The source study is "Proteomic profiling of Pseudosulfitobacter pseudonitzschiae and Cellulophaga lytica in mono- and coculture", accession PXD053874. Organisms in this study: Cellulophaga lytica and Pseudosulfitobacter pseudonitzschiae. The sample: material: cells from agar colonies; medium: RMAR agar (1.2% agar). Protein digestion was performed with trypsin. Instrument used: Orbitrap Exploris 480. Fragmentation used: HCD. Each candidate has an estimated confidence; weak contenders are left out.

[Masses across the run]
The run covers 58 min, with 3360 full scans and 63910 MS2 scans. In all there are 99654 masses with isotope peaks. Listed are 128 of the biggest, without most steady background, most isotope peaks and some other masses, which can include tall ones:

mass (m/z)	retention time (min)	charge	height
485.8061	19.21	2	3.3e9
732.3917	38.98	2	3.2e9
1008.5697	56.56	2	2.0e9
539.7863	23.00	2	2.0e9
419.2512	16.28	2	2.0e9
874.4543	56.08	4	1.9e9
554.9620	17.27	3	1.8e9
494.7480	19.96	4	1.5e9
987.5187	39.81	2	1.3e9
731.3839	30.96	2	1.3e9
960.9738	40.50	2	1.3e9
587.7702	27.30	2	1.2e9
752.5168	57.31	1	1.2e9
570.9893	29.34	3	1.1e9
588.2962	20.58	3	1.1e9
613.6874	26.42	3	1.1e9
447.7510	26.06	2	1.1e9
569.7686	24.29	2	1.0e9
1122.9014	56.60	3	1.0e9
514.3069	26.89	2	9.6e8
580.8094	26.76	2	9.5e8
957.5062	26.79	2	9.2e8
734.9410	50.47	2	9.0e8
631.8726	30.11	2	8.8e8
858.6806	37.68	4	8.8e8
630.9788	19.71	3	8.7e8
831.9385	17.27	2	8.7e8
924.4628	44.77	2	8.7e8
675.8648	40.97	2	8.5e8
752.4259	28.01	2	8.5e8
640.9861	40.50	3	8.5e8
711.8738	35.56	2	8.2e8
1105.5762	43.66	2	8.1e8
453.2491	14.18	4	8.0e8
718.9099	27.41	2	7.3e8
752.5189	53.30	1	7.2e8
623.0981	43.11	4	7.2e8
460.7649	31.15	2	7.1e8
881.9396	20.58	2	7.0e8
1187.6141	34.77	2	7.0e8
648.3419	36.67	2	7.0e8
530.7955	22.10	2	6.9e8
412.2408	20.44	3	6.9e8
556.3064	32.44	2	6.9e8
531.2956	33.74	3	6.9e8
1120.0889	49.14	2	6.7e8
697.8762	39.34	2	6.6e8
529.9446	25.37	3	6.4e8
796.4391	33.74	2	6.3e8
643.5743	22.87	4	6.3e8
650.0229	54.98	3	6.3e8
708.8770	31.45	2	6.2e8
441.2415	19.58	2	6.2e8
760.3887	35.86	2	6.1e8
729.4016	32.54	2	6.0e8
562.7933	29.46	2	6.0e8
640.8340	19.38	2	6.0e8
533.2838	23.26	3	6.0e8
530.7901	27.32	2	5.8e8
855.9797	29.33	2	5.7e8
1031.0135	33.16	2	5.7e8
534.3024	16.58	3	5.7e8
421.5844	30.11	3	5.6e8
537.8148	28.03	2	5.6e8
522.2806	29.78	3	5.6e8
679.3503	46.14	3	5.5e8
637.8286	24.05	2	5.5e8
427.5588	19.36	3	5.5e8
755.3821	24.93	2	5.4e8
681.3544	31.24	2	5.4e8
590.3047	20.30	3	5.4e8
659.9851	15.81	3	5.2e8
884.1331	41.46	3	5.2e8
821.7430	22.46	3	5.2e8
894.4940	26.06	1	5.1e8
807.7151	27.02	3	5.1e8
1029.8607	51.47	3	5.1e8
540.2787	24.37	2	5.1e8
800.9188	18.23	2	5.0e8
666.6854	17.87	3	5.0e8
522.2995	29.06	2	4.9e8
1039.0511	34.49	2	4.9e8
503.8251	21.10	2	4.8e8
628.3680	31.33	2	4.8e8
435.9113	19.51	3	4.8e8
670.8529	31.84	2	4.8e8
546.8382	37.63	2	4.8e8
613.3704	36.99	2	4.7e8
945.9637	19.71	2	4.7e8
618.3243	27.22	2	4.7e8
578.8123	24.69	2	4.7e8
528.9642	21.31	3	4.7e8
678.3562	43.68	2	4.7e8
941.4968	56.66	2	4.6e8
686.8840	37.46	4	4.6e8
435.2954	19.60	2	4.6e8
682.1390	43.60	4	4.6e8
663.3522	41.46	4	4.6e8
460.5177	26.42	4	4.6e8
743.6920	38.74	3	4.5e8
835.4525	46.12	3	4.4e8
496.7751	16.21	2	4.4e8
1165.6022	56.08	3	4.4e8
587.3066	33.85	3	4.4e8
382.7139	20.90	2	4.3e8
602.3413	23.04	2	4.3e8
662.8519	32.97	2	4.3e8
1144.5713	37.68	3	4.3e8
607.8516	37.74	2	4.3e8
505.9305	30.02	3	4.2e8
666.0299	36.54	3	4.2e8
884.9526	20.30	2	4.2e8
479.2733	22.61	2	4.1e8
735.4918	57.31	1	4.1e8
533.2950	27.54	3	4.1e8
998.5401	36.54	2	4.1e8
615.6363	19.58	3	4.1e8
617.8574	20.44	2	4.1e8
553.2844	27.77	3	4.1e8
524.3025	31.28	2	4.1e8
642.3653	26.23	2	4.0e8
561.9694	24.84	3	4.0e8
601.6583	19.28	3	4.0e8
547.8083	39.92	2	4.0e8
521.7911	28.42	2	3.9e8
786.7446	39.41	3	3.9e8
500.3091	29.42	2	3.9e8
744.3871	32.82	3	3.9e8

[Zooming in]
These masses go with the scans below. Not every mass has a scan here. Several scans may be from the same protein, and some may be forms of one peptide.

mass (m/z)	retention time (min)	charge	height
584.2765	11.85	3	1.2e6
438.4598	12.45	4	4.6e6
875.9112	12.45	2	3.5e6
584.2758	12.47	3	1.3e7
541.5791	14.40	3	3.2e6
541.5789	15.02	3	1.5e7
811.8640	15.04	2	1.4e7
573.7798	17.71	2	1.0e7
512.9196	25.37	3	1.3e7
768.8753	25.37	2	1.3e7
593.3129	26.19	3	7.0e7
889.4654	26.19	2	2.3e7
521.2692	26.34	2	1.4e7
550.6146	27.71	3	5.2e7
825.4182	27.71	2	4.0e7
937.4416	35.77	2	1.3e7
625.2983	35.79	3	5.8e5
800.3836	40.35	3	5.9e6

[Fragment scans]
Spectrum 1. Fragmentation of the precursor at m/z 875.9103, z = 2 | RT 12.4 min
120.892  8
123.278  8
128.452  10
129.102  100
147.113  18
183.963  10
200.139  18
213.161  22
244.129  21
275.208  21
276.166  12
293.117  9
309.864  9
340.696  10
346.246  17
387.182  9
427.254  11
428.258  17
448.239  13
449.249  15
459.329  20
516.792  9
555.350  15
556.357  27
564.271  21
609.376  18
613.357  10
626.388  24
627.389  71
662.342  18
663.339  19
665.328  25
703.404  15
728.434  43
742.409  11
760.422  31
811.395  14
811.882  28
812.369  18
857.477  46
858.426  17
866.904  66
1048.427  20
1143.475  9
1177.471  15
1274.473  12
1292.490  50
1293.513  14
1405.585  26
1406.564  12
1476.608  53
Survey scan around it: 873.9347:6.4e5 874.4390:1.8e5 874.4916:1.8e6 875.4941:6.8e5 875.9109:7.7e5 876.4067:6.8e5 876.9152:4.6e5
Ion assignments:
- 129.10: y1-H2O
- 147.11: y1
- 275.21: y2
- 293.12: b2
- 346.25: y3
- 459.33: y4
- 665.33: y11^2+
- 703.40: y6
- 811.40: y13^2+
- 866.90: prec-H2O^2+
- 1048.43: b8
- 1177.47: b9
- 1274.47: b10-H2O
- 1292.49: b10
- 1405.59: b11
- 1476.61: b12
ID: EYEPEREDEDLAKK, confident

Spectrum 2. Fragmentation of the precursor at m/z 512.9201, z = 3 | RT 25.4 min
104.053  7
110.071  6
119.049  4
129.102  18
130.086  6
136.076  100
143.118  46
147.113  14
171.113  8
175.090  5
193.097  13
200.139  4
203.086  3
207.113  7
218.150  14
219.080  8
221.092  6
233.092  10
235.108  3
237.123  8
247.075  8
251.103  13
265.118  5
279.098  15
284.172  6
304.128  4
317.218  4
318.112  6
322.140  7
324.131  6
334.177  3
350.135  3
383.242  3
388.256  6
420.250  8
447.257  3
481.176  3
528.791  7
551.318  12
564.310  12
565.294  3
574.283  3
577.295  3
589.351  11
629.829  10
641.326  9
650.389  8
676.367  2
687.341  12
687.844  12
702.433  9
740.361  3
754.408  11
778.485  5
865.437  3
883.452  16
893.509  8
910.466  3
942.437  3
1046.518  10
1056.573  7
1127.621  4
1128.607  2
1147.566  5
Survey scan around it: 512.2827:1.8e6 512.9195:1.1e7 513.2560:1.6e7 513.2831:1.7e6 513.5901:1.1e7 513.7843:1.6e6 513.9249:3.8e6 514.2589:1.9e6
Ion assignments:
- 104.05: M immonium
- 129.10: y1-H2O
- 130.09: y1-NH3
- 136.08: Y immonium
- 143.12: internal AV-CO
- 147.11: y1
- 171.11: internal AV
- 175.09: internal MA-CO
- 200.14: y2-H2O
- 203.09: internal MA
- 207.11: internal AY-CO
- 218.15: y2
- 219.08: internal DM-CO
- 235.11: internal AY
- 247.08: internal DM
- 251.10: a2
- 279.10: b2
- 317.22: y3
- 318.11: internal DMA
- 334.18: internal VYA
- 350.14: internal AYD
- 388.26: y4
- 447.26: y8^2+
- 481.18: b4
- 528.79: y9^2+
- 551.32: y5
- 564.31: y10^2+
- 629.83: y11^2+
- 650.39: y6
- 687.34: y12^2+
- 687.84: y12^2+ isotope
- 778.49: y7
- 893.51: y8
- 1056.57: y9
- 1127.62: y10
ID: YDMAYDKVYAVAK, confident

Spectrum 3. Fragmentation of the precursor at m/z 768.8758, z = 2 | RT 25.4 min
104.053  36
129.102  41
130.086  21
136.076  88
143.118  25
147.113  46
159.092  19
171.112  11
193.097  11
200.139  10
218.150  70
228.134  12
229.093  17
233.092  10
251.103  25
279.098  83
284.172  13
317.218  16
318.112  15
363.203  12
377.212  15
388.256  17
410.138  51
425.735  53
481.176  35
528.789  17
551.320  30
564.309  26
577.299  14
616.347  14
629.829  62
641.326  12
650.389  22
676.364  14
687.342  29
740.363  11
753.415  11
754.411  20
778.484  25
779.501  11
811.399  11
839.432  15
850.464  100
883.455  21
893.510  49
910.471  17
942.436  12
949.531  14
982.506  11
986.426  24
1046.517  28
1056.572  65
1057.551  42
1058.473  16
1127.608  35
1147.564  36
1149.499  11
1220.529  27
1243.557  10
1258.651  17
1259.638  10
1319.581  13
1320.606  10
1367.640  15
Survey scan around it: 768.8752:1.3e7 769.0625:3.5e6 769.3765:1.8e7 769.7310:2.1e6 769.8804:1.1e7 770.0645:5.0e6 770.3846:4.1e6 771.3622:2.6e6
Same neutral mass as scan 2, at another charge and at about the same time. Shared peaks include that scan's y7, y8, y9, y9^2+, y10, y10^2+, y11^2+ and y12^2+.
Ion assignments:
- 104.05: M immonium
- 129.10: y1-H2O
- 130.09: y1-NH3
- 136.08: Y immonium
- 143.12: internal AV-CO
- 147.11: y1
- 171.11: internal AV
- 200.14: y2-H2O
- 218.15: y2
- 251.10: a2
- 279.10: b2
- 317.22: y3
- 318.11: internal DMA
- 388.26: y4
- 410.14: b3
- 481.18: b4
- 528.79: y9^2+
- 551.32: y5
- 564.31: y10^2+
- 629.83: y11^2+
- 650.39: y6
- 687.34: y12^2+
- 778.48: y7
- 893.51: y8
- 986.43: b8
- 1056.57: y9
- 1127.61: y10
- 1149.50: b9
- 1220.53: b10
- 1258.65: y11
ID: YDMAYDKVYAVAK, confident

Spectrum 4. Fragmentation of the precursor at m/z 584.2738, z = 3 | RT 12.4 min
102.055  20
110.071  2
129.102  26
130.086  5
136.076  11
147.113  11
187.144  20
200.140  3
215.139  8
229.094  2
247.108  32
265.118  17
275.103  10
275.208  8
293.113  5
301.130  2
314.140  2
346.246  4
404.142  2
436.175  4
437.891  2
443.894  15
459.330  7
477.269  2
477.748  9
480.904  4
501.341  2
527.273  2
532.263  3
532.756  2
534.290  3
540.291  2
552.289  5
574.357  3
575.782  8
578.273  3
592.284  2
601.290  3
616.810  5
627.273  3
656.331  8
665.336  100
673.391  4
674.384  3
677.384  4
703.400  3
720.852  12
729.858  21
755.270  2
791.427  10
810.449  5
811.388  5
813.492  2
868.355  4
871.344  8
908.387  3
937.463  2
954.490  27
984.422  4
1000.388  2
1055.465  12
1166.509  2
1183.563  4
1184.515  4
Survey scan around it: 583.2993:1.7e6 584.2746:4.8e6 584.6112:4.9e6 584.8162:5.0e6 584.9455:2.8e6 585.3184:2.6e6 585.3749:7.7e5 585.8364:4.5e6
The same neutral mass as scan 1, at another charge and at about the same time. Recurring here: that scan's b2, y1, y2, y3, y4, y6, y11^2+ and y13^2+.
Ion assignments:
- 102.06: a1
- 129.10: y1-H2O
- 130.09: y1-NH3
- 136.08: Y immonium
- 147.11: y1
- 200.14: internal AK
- 265.12: a2
- 275.10: b2-H2O
- 275.21: y2
- 293.11: b2
- 346.25: y3
- 404.14: b3-H2O
- 443.89: y11^3+
- 459.33: y4
- 552.29: y9^2+
- 574.36: y5
- 578.27: prec-H2O^3+
- 616.81: y10^2+
- 627.27: internal PERED
- 656.33: y11-H2O^2+
- 665.34: y11^2+
- 703.40: y6
- 720.85: y12-H2O^2+
- 729.86: y12^2+
- 811.39: y13^2+
ID: EYEPEREDEDLAKK, probable
Probable second peptide in the scan: NNEHGDLGALK (2+, m/z 584.29): b2 229.09, y5 501.34, y7 673.39, y8 810.45, b9 908.39

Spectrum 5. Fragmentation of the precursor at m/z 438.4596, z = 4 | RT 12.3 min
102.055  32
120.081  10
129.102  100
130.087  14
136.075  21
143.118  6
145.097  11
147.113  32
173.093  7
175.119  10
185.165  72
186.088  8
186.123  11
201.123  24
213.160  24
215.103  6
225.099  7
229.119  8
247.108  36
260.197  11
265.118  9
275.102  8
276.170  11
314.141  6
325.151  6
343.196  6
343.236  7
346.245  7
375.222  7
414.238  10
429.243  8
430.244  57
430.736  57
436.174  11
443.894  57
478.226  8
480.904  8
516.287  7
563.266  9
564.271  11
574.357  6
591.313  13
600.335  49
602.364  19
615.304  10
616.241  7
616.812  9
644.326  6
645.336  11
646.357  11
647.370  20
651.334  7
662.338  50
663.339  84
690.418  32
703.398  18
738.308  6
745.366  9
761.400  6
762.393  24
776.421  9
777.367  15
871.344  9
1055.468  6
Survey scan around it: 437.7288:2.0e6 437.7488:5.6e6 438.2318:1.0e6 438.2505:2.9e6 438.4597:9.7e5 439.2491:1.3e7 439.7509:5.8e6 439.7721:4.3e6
Same neutral mass as scan 1, at another charge and at about the same time. Shared peaks include that scan's y1, y3 and y6.
Ion assignments:
- 102.06: a1
- 129.10: y1-H2O
- 130.09: y1-NH3
- 136.08: Y immonium
- 147.11: y1
- 265.12: a2
- 275.10: b2-H2O
- 343.20: y6-H2O^2+
- 346.25: y3
- 443.89: y11^3+
- 574.36: y5
- 616.81: y10^2+
- 703.40: y6
ID: EYEPEREDEDLAKK, probable

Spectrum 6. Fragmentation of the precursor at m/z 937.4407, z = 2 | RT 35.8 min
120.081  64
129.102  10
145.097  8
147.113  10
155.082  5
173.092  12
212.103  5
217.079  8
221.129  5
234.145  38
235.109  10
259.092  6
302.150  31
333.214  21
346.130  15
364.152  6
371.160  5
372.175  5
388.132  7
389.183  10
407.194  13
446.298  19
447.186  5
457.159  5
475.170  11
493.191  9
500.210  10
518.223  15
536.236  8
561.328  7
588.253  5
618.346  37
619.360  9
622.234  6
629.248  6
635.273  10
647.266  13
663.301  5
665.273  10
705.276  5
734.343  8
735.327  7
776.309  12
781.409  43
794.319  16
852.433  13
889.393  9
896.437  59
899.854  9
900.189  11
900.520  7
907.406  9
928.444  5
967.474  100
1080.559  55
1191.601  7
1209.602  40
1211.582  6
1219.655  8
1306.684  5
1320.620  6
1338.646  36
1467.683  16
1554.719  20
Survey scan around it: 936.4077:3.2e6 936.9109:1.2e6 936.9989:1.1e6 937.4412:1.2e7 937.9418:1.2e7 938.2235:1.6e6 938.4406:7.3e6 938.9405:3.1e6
Ion assignments:
- 120.08: F immonium
- 129.10: y1-H2O
- 145.10: a2
- 147.11: y1
- 155.08: b2-H2O
- 173.09: b2
- 234.15: y2
- 235.11: internal FS
- 259.09: internal EE
- 302.15: b3-H2O
- 333.21: y3
- 364.15: internal FSE
- 372.18: internal EEL
- 388.13: internal EEE
- 389.18: b4-H2O
- 407.19: b4
- 446.30: y4
- 475.17: internal SEEE
- 493.19: internal FSEE
- 518.22: b5-H2O
- 536.24: b5
- 561.33: y5
- 618.35: y6
- 647.27: b6-H2O
- 665.27: b6
- 734.34: y13^2+
- 776.31: b7-H2O
- 781.41: y7
- 794.32: b7
- 889.39: b8-H2O
- 896.44: y8
- 907.41: b8
- 967.47: y9
- 1080.56: y10
- 1191.60: y11-H2O
- 1209.60: y11
- 1338.65: y12
- 1467.68: y13
- 1554.72: y14
ID: ATFSEEELADYGDLVSK, confident

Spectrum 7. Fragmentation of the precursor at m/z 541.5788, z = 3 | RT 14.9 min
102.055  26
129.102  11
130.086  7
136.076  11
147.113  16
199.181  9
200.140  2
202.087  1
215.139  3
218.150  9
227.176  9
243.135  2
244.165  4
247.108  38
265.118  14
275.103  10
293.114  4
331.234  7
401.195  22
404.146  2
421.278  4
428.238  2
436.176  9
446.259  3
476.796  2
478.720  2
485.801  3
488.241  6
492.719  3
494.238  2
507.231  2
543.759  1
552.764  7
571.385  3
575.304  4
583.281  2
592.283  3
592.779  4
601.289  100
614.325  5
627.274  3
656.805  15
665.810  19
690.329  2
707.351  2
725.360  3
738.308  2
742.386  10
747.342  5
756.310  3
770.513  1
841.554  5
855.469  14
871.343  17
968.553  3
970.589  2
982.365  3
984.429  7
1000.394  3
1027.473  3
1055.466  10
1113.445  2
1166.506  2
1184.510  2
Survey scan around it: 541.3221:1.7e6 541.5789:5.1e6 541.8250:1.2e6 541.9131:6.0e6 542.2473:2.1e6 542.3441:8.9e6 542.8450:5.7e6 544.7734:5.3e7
Against scan 4, this peptide measures about 128.09 Da lighter. Shared peaks include scan 4's b2 and y1. Shifted by that mass, divided by the ion's charge: scan 4's y6 to 575.30 (y5 here), y9^2+ to 488.24 (y8^2+ here), y10^2+ to 552.76 (y9^2+ here), y11^2+ to 601.29 (y10^2+ here), y11^3+ to 401.20 (y10^3+ here).
Ion assignments:
- 102.06: a1
- 129.10: y1-H2O
- 130.09: y1-NH3
- 136.08: Y immonium
- 147.11: y1
- 200.14: y2-H2O
- 218.15: y2
- 265.12: a2
- 275.10: b2-H2O
- 293.11: b2
- 331.23: y3
- 401.20: y10^3+
- 404.15: b3-H2O
- 446.26: y4
- 488.24: y8^2+
- 543.76: y9-H2O^2+
- 552.76: y9^2+
- 575.30: y5
- 592.28: y10-H2O^2+
- 592.78: y10-NH3^2+
- 601.29: y10^2+
- 627.27: internal PERED
- 656.81: y11-H2O^2+
- 665.81: y11^2+
- 690.33: y6
- 747.34: y12^2+
ID: EYEPEREDEDLAK, confident
Probable second peptide in the scan: ILIQQNQPK (2+, m/z 541.32): b2 227.18, y2 244.17, y5 614.33, y6 742.39, y7 855.47, y8 968.55

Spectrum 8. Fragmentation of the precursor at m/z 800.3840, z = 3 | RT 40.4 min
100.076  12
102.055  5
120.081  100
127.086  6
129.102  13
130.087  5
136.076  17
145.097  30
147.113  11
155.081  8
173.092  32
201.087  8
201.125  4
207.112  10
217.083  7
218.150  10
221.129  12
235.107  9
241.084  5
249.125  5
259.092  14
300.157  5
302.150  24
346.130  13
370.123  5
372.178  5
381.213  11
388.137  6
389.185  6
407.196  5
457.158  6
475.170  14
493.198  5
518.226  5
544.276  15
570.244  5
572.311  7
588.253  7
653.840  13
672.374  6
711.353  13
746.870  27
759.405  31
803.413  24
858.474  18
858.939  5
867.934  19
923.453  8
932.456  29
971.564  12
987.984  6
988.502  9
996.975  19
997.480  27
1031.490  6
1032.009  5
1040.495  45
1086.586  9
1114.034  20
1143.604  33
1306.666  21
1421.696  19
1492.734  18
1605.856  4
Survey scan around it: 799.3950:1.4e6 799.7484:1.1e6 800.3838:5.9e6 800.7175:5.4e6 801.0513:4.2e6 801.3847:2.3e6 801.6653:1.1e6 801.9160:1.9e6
Compared with scan 6, the neutral mass is about 525.26 Da heavier. The peaks in common include scan 6's b2, b4 and y1. Shifted by that mass: that scan's y2 to 759.41 (y6 here), y3 to 858.47 (y7 here), y4 to 971.56 (y8 here), y5 to 1086.59 (y9 here), y6 to 1143.60 (y10 here).
Ion assignments:
- 102.06: E immonium
- 120.08: F immonium
- 129.10: y1-H2O
- 130.09: y1-NH3
- 136.08: Y immonium
- 145.10: a2
- 147.11: y1
- 155.08: b2-H2O
- 173.09: b2
- 201.13: y2-NH3
- 207.11: internal FS-CO
- 217.08: internal SE
- 218.15: y2
- 221.13: internal TF-CO
- 235.11: internal FS
- 241.08: internal EE-H2O
- 249.13: internal TF
- 259.09: internal EE
- 300.16: internal LAD
- 302.15: b3-H2O
- 370.12: internal EEE-H2O
- 372.18: internal EEL
- 381.21: y3
- 388.14: internal EEE
- 389.19: b4-H2O
- 407.20: b4
- 475.17: internal SEEE
- 493.20: internal FSEE
- 518.23: b5-H2O
- 544.28: y4
- 572.31: y10^2+
- 653.84: y11^2+
- 672.37: y5
- 711.35: y12^2+
- 746.87: y13^2+
- 759.41: y6
- 803.41: y14^2+
- 858.47: y7
- 858.94: y15-H2O^2+
- 867.93: y15^2+
- 923.45: y16-H2O^2+
- 932.46: y16^2+
- 971.56: y8
- 987.98: y17-H2O^2+
- 996.98: y17^2+
- 997.48: y17^2+ isotope
- 1031.49: y18-H2O^2+
- 1040.50: y18^2+
- 1086.59: y9
- 1114.03: y19^2+
- 1143.60: y10
- 1306.67: y11
- 1421.70: y12
- 1492.73: y13
ID: ATFSEEELADYGDLVSKYYAK, confident

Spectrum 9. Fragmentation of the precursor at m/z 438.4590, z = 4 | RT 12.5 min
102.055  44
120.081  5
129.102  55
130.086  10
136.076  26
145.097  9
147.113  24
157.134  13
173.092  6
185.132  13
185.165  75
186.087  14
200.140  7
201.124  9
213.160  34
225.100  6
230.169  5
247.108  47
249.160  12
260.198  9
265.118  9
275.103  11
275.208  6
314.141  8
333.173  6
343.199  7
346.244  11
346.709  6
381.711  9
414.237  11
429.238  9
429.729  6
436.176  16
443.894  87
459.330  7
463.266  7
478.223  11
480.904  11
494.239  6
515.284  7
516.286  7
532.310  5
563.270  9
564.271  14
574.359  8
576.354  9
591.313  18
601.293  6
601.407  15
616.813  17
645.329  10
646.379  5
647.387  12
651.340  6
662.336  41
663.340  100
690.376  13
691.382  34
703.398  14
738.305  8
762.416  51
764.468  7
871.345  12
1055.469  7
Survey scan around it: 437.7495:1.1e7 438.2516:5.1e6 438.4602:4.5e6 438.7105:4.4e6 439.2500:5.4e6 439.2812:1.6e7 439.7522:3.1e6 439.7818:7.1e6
The same neutral mass as scan 1, at another charge and at about the same time. Shared peaks include that scan's y1, y2, y3, y4 and y6.
Ion assignments:
- 102.06: a1
- 129.10: y1-H2O
- 130.09: y1-NH3
- 136.08: Y immonium
- 147.11: y1
- 230.17: y4^2+
- 265.12: a2
- 275.10: b2-H2O
- 275.21: y2
- 333.17: y11^4+
- 343.20: y6-H2O^2+
- 346.24: y3
- 443.89: y11^3+
- 459.33: y4
- 574.36: y5
- 616.81: y10^2+
- 703.40: y6
ID: EYEPEREDEDLAKK, confident

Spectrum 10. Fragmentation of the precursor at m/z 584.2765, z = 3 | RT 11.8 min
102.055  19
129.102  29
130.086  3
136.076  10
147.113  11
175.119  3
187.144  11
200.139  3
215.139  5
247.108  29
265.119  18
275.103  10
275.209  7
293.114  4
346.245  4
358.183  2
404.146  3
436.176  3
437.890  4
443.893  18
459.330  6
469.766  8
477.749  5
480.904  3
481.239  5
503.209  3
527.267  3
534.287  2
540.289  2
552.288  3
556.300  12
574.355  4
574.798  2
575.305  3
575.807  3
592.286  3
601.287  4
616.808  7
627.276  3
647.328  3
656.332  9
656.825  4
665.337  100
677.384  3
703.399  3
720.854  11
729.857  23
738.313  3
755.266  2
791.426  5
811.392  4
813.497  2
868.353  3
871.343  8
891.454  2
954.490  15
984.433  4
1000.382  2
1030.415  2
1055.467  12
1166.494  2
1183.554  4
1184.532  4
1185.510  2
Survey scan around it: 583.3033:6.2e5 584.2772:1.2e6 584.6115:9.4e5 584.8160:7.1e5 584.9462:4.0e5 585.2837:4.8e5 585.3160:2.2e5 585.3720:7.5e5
The same neutral mass as scan 9, in a different charge state. Shared peaks include scan 9's y1, y2, y3, y4, y5, y6, y10^2+ and y11^3+.
Ion assignments:
- 102.06: a1
- 129.10: y1-H2O
- 130.09: y1-NH3
- 136.08: Y immonium
- 147.11: y1
- 200.14: internal AK
- 265.12: a2
- 275.10: b2-H2O
- 275.21: y2
- 293.11: b2
- 346.25: y3
- 404.15: b3-H2O
- 443.89: y11^3+
- 459.33: y4
- 552.29: y9^2+
- 574.36: y5
- 616.81: y10^2+
- 627.28: internal PERED
- 656.33: y11-H2O^2+
- 656.83: y11-NH3^2+
- 665.34: y11^2+
- 703.40: y6
- 720.85: y12-H2O^2+
- 729.86: y12^2+
- 811.39: y13^2+
- 1030.42: b8-H2O
ID: EYEPEREDEDLAKK, confident

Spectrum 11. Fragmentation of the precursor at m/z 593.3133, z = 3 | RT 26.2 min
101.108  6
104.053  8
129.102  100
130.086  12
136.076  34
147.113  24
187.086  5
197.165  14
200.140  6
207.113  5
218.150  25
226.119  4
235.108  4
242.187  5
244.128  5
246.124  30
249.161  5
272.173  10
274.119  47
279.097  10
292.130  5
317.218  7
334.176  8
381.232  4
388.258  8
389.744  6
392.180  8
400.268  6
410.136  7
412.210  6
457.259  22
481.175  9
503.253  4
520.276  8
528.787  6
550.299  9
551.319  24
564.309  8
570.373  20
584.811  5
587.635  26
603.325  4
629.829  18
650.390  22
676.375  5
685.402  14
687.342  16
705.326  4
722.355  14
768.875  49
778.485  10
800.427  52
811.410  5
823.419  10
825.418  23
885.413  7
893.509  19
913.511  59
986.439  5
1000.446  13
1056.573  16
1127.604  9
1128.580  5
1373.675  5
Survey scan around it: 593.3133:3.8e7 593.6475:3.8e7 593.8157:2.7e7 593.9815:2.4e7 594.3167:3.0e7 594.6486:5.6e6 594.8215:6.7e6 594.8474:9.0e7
Relative to scan 2, this peptide measures about 241.18 Da heavier. The peaks in common include that scan's y7, y8, y9, y9^2+, y10, y10^2+, y11^2+ and y12^2+. Moved by the same mass: scan 2's b2 to 520.28 (b4 here), b4 to 722.36 (b6 here).
Ion assignments:
- 101.11: a1
- 104.05: M immonium
- 129.10: y1-H2O
- 130.09: y1-NH3
- 136.08: Y immonium
- 147.11: y1
- 200.14: y2-H2O
- 207.11: internal AY-CO
- 218.15: y2
- 235.11: internal AY
- 242.19: b2
- 244.13: internal DK
- 279.10: internal YD
- 317.22: y3
- 334.18: internal VYA
- 381.23: y7-NH3^2+
- 388.26: y4
- 389.74: y7^2+
- 392.18: internal IYD
- 410.14: internal YDM
- 481.18: internal YDMA
- 503.25: b4-NH3
- 520.28: b4
- 528.79: y9^2+
- 551.32: y5
- 564.31: y10^2+
- 587.64: prec-NH3^3+
- 629.83: y11^2+
- 650.39: y6
- 687.34: y12^2+
- 705.33: b6-NH3
- 722.36: b6
- 768.88: y13^2+
- 778.49: y7
- 825.42: y14^2+
- 885.41: b7
- 893.51: y8
- 1000.45: b8
- 1056.57: y9
- 1127.60: y10
- 1373.68: y12
ID: KIYDMAYDKVYAVAK, confident
Probable second peptide in the scan: SWIDDGLKPR (2+, m/z 593.82): y2 272.17, b2 274.12, y3 400.27, y5 570.37, y6 685.40, y7 800.43, y8 913.51

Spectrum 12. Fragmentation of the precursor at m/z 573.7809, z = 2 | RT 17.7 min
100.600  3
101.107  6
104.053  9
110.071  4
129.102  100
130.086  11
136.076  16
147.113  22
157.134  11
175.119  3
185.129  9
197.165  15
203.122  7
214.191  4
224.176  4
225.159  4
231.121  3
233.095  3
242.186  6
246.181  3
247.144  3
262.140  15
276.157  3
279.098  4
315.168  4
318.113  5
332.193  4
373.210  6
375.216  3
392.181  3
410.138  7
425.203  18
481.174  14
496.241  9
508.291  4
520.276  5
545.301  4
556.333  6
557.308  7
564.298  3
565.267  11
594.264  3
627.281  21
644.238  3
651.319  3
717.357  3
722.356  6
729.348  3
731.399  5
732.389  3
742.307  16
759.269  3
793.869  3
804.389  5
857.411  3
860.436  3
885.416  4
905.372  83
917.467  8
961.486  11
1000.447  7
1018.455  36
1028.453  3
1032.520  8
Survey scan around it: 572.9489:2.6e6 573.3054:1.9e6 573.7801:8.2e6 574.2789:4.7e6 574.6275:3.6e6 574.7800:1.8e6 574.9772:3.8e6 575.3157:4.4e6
Against scan 11, this peptide measures about 631.37 Da lighter. The peaks in common include that scan's b2, b4, b6, b7, b8 and y1. Shifted by that mass: scan 11's y8 to 262.14 (y2 here), y9 to 425.20 (y3 here), y10 to 496.24 (y4 here), y12 to 742.31 (y6 here).
Ion assignments:
- 101.11: a1
- 104.05: M immonium
- 129.10: y1-H2O
- 130.09: y1-NH3
- 136.08: Y immonium
- 147.11: y1
- 214.19: a2
- 224.18: b2-H2O
- 225.16: b2-NH3
- 242.19: b2
- 262.14: y2
- 279.10: internal YD
- 318.11: internal DMA
- 392.18: internal IYD
- 410.14: internal YDM
- 425.20: y3
- 481.17: internal YDMA
- 496.24: y4
- 520.28: b4
- 565.27: prec-NH3^2+
- 627.28: y5
- 651.32: b5
- 722.36: b6
- 742.31: y6
- 885.42: b7
- 905.37: y7
- 1000.45: b8
- 1018.46: y8
ID: KIYDMAYDK, confident

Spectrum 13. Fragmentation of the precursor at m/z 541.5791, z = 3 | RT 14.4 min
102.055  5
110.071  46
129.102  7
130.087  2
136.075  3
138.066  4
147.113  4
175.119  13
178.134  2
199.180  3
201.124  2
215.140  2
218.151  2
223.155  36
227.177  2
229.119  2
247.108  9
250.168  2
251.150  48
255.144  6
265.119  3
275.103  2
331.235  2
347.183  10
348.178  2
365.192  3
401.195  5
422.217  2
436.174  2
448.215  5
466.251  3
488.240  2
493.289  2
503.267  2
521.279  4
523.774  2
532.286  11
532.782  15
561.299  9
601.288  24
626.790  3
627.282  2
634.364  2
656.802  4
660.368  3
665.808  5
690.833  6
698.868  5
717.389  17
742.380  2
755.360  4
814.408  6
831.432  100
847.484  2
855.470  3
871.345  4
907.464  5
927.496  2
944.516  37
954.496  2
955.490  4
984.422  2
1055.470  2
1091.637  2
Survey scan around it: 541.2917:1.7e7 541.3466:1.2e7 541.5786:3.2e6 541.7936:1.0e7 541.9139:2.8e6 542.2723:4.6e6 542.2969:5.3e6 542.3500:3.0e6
The same precursor as scan 7. Recurring here: scan 7's y1, y2, y3, y8^2+, y10^2+, y10^3+ and y11^2+.
Ion assignments:
- 102.06: a1
- 129.10: y1-H2O
- 130.09: y1-NH3
- 136.08: Y immonium
- 147.11: y1
- 201.12: y2-NH3
- 218.15: y2
- 265.12: a2
- 275.10: b2-H2O
- 331.24: y3
- 401.20: y10^3+
- 488.24: y8^2+
- 601.29: y10^2+
- 656.80: y11-H2O^2+
- 665.81: y11^2+
ID: EYEPEREDEDLAK, probable
Probable second peptide in the scan: HLNGVLSADR (2+, m/z 541.29): y1 175.12, b2 251.15, b3 365.19, b4 422.22, y4 448.22, b5 521.28, y5 561.30, b6 634.36, y6 660.37, y7 717.39, y8 831.43, b9 907.46, y9 944.52

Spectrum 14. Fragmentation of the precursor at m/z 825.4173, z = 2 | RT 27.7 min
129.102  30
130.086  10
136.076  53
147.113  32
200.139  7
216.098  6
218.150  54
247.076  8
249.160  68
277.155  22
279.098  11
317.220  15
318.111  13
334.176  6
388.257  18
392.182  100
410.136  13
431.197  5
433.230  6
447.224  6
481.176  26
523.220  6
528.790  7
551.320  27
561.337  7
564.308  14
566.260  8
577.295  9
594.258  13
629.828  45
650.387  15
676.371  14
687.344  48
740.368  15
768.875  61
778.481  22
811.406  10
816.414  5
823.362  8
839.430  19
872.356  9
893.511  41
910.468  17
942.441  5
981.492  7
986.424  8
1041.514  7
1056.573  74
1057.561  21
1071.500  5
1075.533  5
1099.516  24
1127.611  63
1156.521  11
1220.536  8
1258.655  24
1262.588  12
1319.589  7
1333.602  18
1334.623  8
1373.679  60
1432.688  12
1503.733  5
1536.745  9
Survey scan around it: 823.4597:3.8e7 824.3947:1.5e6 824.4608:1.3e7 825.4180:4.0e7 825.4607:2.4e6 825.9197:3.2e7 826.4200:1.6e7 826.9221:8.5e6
Against scan 2, the neutral mass is about 113.08 Da heavier. Recurring here: that scan's y7, y8, y9, y9^2+, y10, y10^2+, y11^2+ and y12^2+. Moved by the same mass: scan 2's b2 to 392.18 (b3 here), b4 to 594.26 (b5 here).
Ion assignments:
- 129.10: y1-H2O
- 130.09: y1-NH3
- 136.08: Y immonium
- 147.11: y1
- 200.14: y2-H2O
- 218.15: y2
- 247.08: internal DM
- 249.16: a2
- 277.16: b2
- 279.10: internal YD
- 317.22: y3
- 318.11: internal DMA
- 334.18: internal VYA
- 388.26: y4
- 392.18: b3
- 410.14: internal YDM
- 481.18: internal YDMA
- 523.22: b4
- 528.79: y9^2+
- 551.32: y5
- 564.31: y10^2+
- 594.26: b5
- 629.83: y11^2+
- 650.39: y6
- 687.34: y12^2+
- 768.88: y13^2+
- 778.48: y7
- 816.41: prec-H2O^2+
- 872.36: b7
- 893.51: y8
- 1056.57: y9
- 1099.52: b9
- 1127.61: y10
- 1258.66: y11
- 1262.59: b10
- 1333.60: b11
- 1373.68: y12
- 1432.69: b12
- 1503.73: b13
- 1536.75: y13
ID: IYDMAYDKVYAVAK, confident

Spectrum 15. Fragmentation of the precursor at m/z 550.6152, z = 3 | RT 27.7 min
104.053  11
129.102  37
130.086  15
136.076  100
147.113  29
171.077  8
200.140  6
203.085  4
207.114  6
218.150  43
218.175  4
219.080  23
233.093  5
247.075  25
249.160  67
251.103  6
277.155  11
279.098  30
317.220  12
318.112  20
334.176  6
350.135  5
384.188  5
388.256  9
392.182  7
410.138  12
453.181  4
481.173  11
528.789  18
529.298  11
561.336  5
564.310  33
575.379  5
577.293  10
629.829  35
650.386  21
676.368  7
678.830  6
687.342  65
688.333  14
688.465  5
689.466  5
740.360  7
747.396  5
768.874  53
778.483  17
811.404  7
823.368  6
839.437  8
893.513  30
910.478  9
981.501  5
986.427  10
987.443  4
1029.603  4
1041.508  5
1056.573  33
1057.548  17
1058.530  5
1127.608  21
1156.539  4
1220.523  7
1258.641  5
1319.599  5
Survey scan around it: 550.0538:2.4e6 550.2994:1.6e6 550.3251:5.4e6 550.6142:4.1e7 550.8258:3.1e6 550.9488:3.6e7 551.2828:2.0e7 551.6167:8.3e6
The same neutral mass as scan 14, in a different charge state and at about the same time. Recurring here: that scan's y9, y9^2+, y10, y10^2+, y11, y11^2+, y12^2+ and y13^2+.
Ion assignments:
- 104.05: M immonium
- 129.10: y1-H2O
- 130.09: y1-NH3
- 136.08: Y immonium
- 147.11: y1
- 200.14: y2-H2O
- 203.09: internal MA
- 218.15: y2
- 219.08: internal DM-CO
- 247.08: internal DM
- 249.16: a2
- 251.10: internal YD-CO
- 277.16: b2
- 279.10: internal YD
- 317.22: y3
- 318.11: internal DMA
- 334.18: internal VYA
- 350.14: internal AYD
- 388.26: y4
- 392.18: b3
- 410.14: internal YDM
- 481.17: internal YDMA
- 528.79: y9^2+
- 564.31: y10^2+
- 629.83: y11^2+
- 650.39: y6
- 678.83: y12-NH3^2+
- 687.34: y12^2+
- 768.87: y13^2+
- 778.48: y7
- 893.51: y8
- 1056.57: y9
- 1127.61: y10
- 1258.64: y11
ID: IYDMAYDKVYAVAK, confident

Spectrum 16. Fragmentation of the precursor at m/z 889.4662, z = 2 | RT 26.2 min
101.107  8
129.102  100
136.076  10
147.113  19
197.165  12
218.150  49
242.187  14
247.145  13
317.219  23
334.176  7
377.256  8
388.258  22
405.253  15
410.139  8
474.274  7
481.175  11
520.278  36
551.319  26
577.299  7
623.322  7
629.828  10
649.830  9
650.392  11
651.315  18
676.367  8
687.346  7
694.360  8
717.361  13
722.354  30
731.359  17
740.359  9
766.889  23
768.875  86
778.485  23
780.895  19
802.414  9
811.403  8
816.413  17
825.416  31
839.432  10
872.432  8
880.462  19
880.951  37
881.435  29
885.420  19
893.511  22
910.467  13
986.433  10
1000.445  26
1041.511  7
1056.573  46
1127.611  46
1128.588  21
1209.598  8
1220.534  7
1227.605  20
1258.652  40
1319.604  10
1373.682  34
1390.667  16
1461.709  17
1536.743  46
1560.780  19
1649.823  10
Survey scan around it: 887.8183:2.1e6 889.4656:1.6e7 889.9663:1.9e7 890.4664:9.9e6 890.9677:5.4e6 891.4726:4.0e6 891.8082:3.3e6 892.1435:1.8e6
The same neutral mass as scan 11, in a different charge state and at about the same time. Shared peaks include scan 11's y8, y9, y10, y11^2+, y12, y12^2+, y13^2+ and y14^2+.
Ion assignments:
- 101.11: a1
- 129.10: y1-H2O
- 136.08: Y immonium
- 147.11: y1
- 218.15: y2
- 242.19: b2
- 317.22: y3
- 334.18: internal VYA
- 377.26: a3
- 388.26: y4
- 405.25: b3
- 410.14: internal YDM
- 481.18: internal YDMA
- 520.28: b4
- 551.32: y5
- 623.32: a5
- 629.83: y11^2+
- 650.39: y6
- 651.32: b5
- 687.35: y12^2+
- 694.36: a6
- 722.35: b6
- 731.36: b12^2+
- 768.88: y13^2+
- 778.49: y7
- 780.90: b13^2+
- 816.41: b14^2+
- 825.42: y14^2+
- 880.46: prec-H2O^2+
- 880.95: prec-NH3^2+
- 885.42: b7
- 893.51: y8
- 1000.45: b8
- 1056.57: y9
- 1127.61: y10
- 1209.60: b10-H2O
- 1227.61: b10
- 1258.65: y11
- 1373.68: y12
- 1390.67: b11
- 1461.71: b12
- 1536.74: y13
- 1560.78: b13
- 1649.82: y14
ID: KIYDMAYDKVYAVAK, confident

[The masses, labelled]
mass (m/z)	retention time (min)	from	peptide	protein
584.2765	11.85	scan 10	EYEPEREDEDLAKK	pnp
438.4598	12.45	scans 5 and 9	EYEPEREDEDLAKK	pnp
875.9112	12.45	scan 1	EYEPEREDEDLAKK	pnp
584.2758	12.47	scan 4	EYEPEREDEDLAKK	pnp
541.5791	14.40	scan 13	EYEPEREDEDLAK	pnp
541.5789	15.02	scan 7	EYEPEREDEDLAK	pnp
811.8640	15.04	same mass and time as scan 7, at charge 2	EYEPEREDEDLAK	pnp
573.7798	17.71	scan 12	KIYDMAYDK	pnp
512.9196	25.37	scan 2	YDMAYDKVYAVAK	pnp
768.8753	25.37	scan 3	YDMAYDKVYAVAK	pnp
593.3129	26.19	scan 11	KIYDMAYDKVYAVAK	pnp
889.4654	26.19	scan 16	KIYDMAYDKVYAVAK	pnp
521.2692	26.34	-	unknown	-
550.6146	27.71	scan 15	IYDMAYDKVYAVAK	pnp
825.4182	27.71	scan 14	IYDMAYDKVYAVAK	pnp
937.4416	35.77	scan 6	ATFSEEELADYGDLVSK	pnp
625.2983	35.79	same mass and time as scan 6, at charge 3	ATFSEEELADYGDLVSK	pnp
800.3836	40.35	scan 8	ATFSEEELADYGDLVSKYYAK	pnp

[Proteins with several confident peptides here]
- Scans 1, 2, 3, 4, 5, 6, 7, 8, 9, 10, 11, 12, 13, 14, 15 and 16: 8 peptides of Polyribonucleotide nucleotidyltransferase (pnp, F0RB86). These scans cover residues 234-261 and 282-302 of its 747 residues.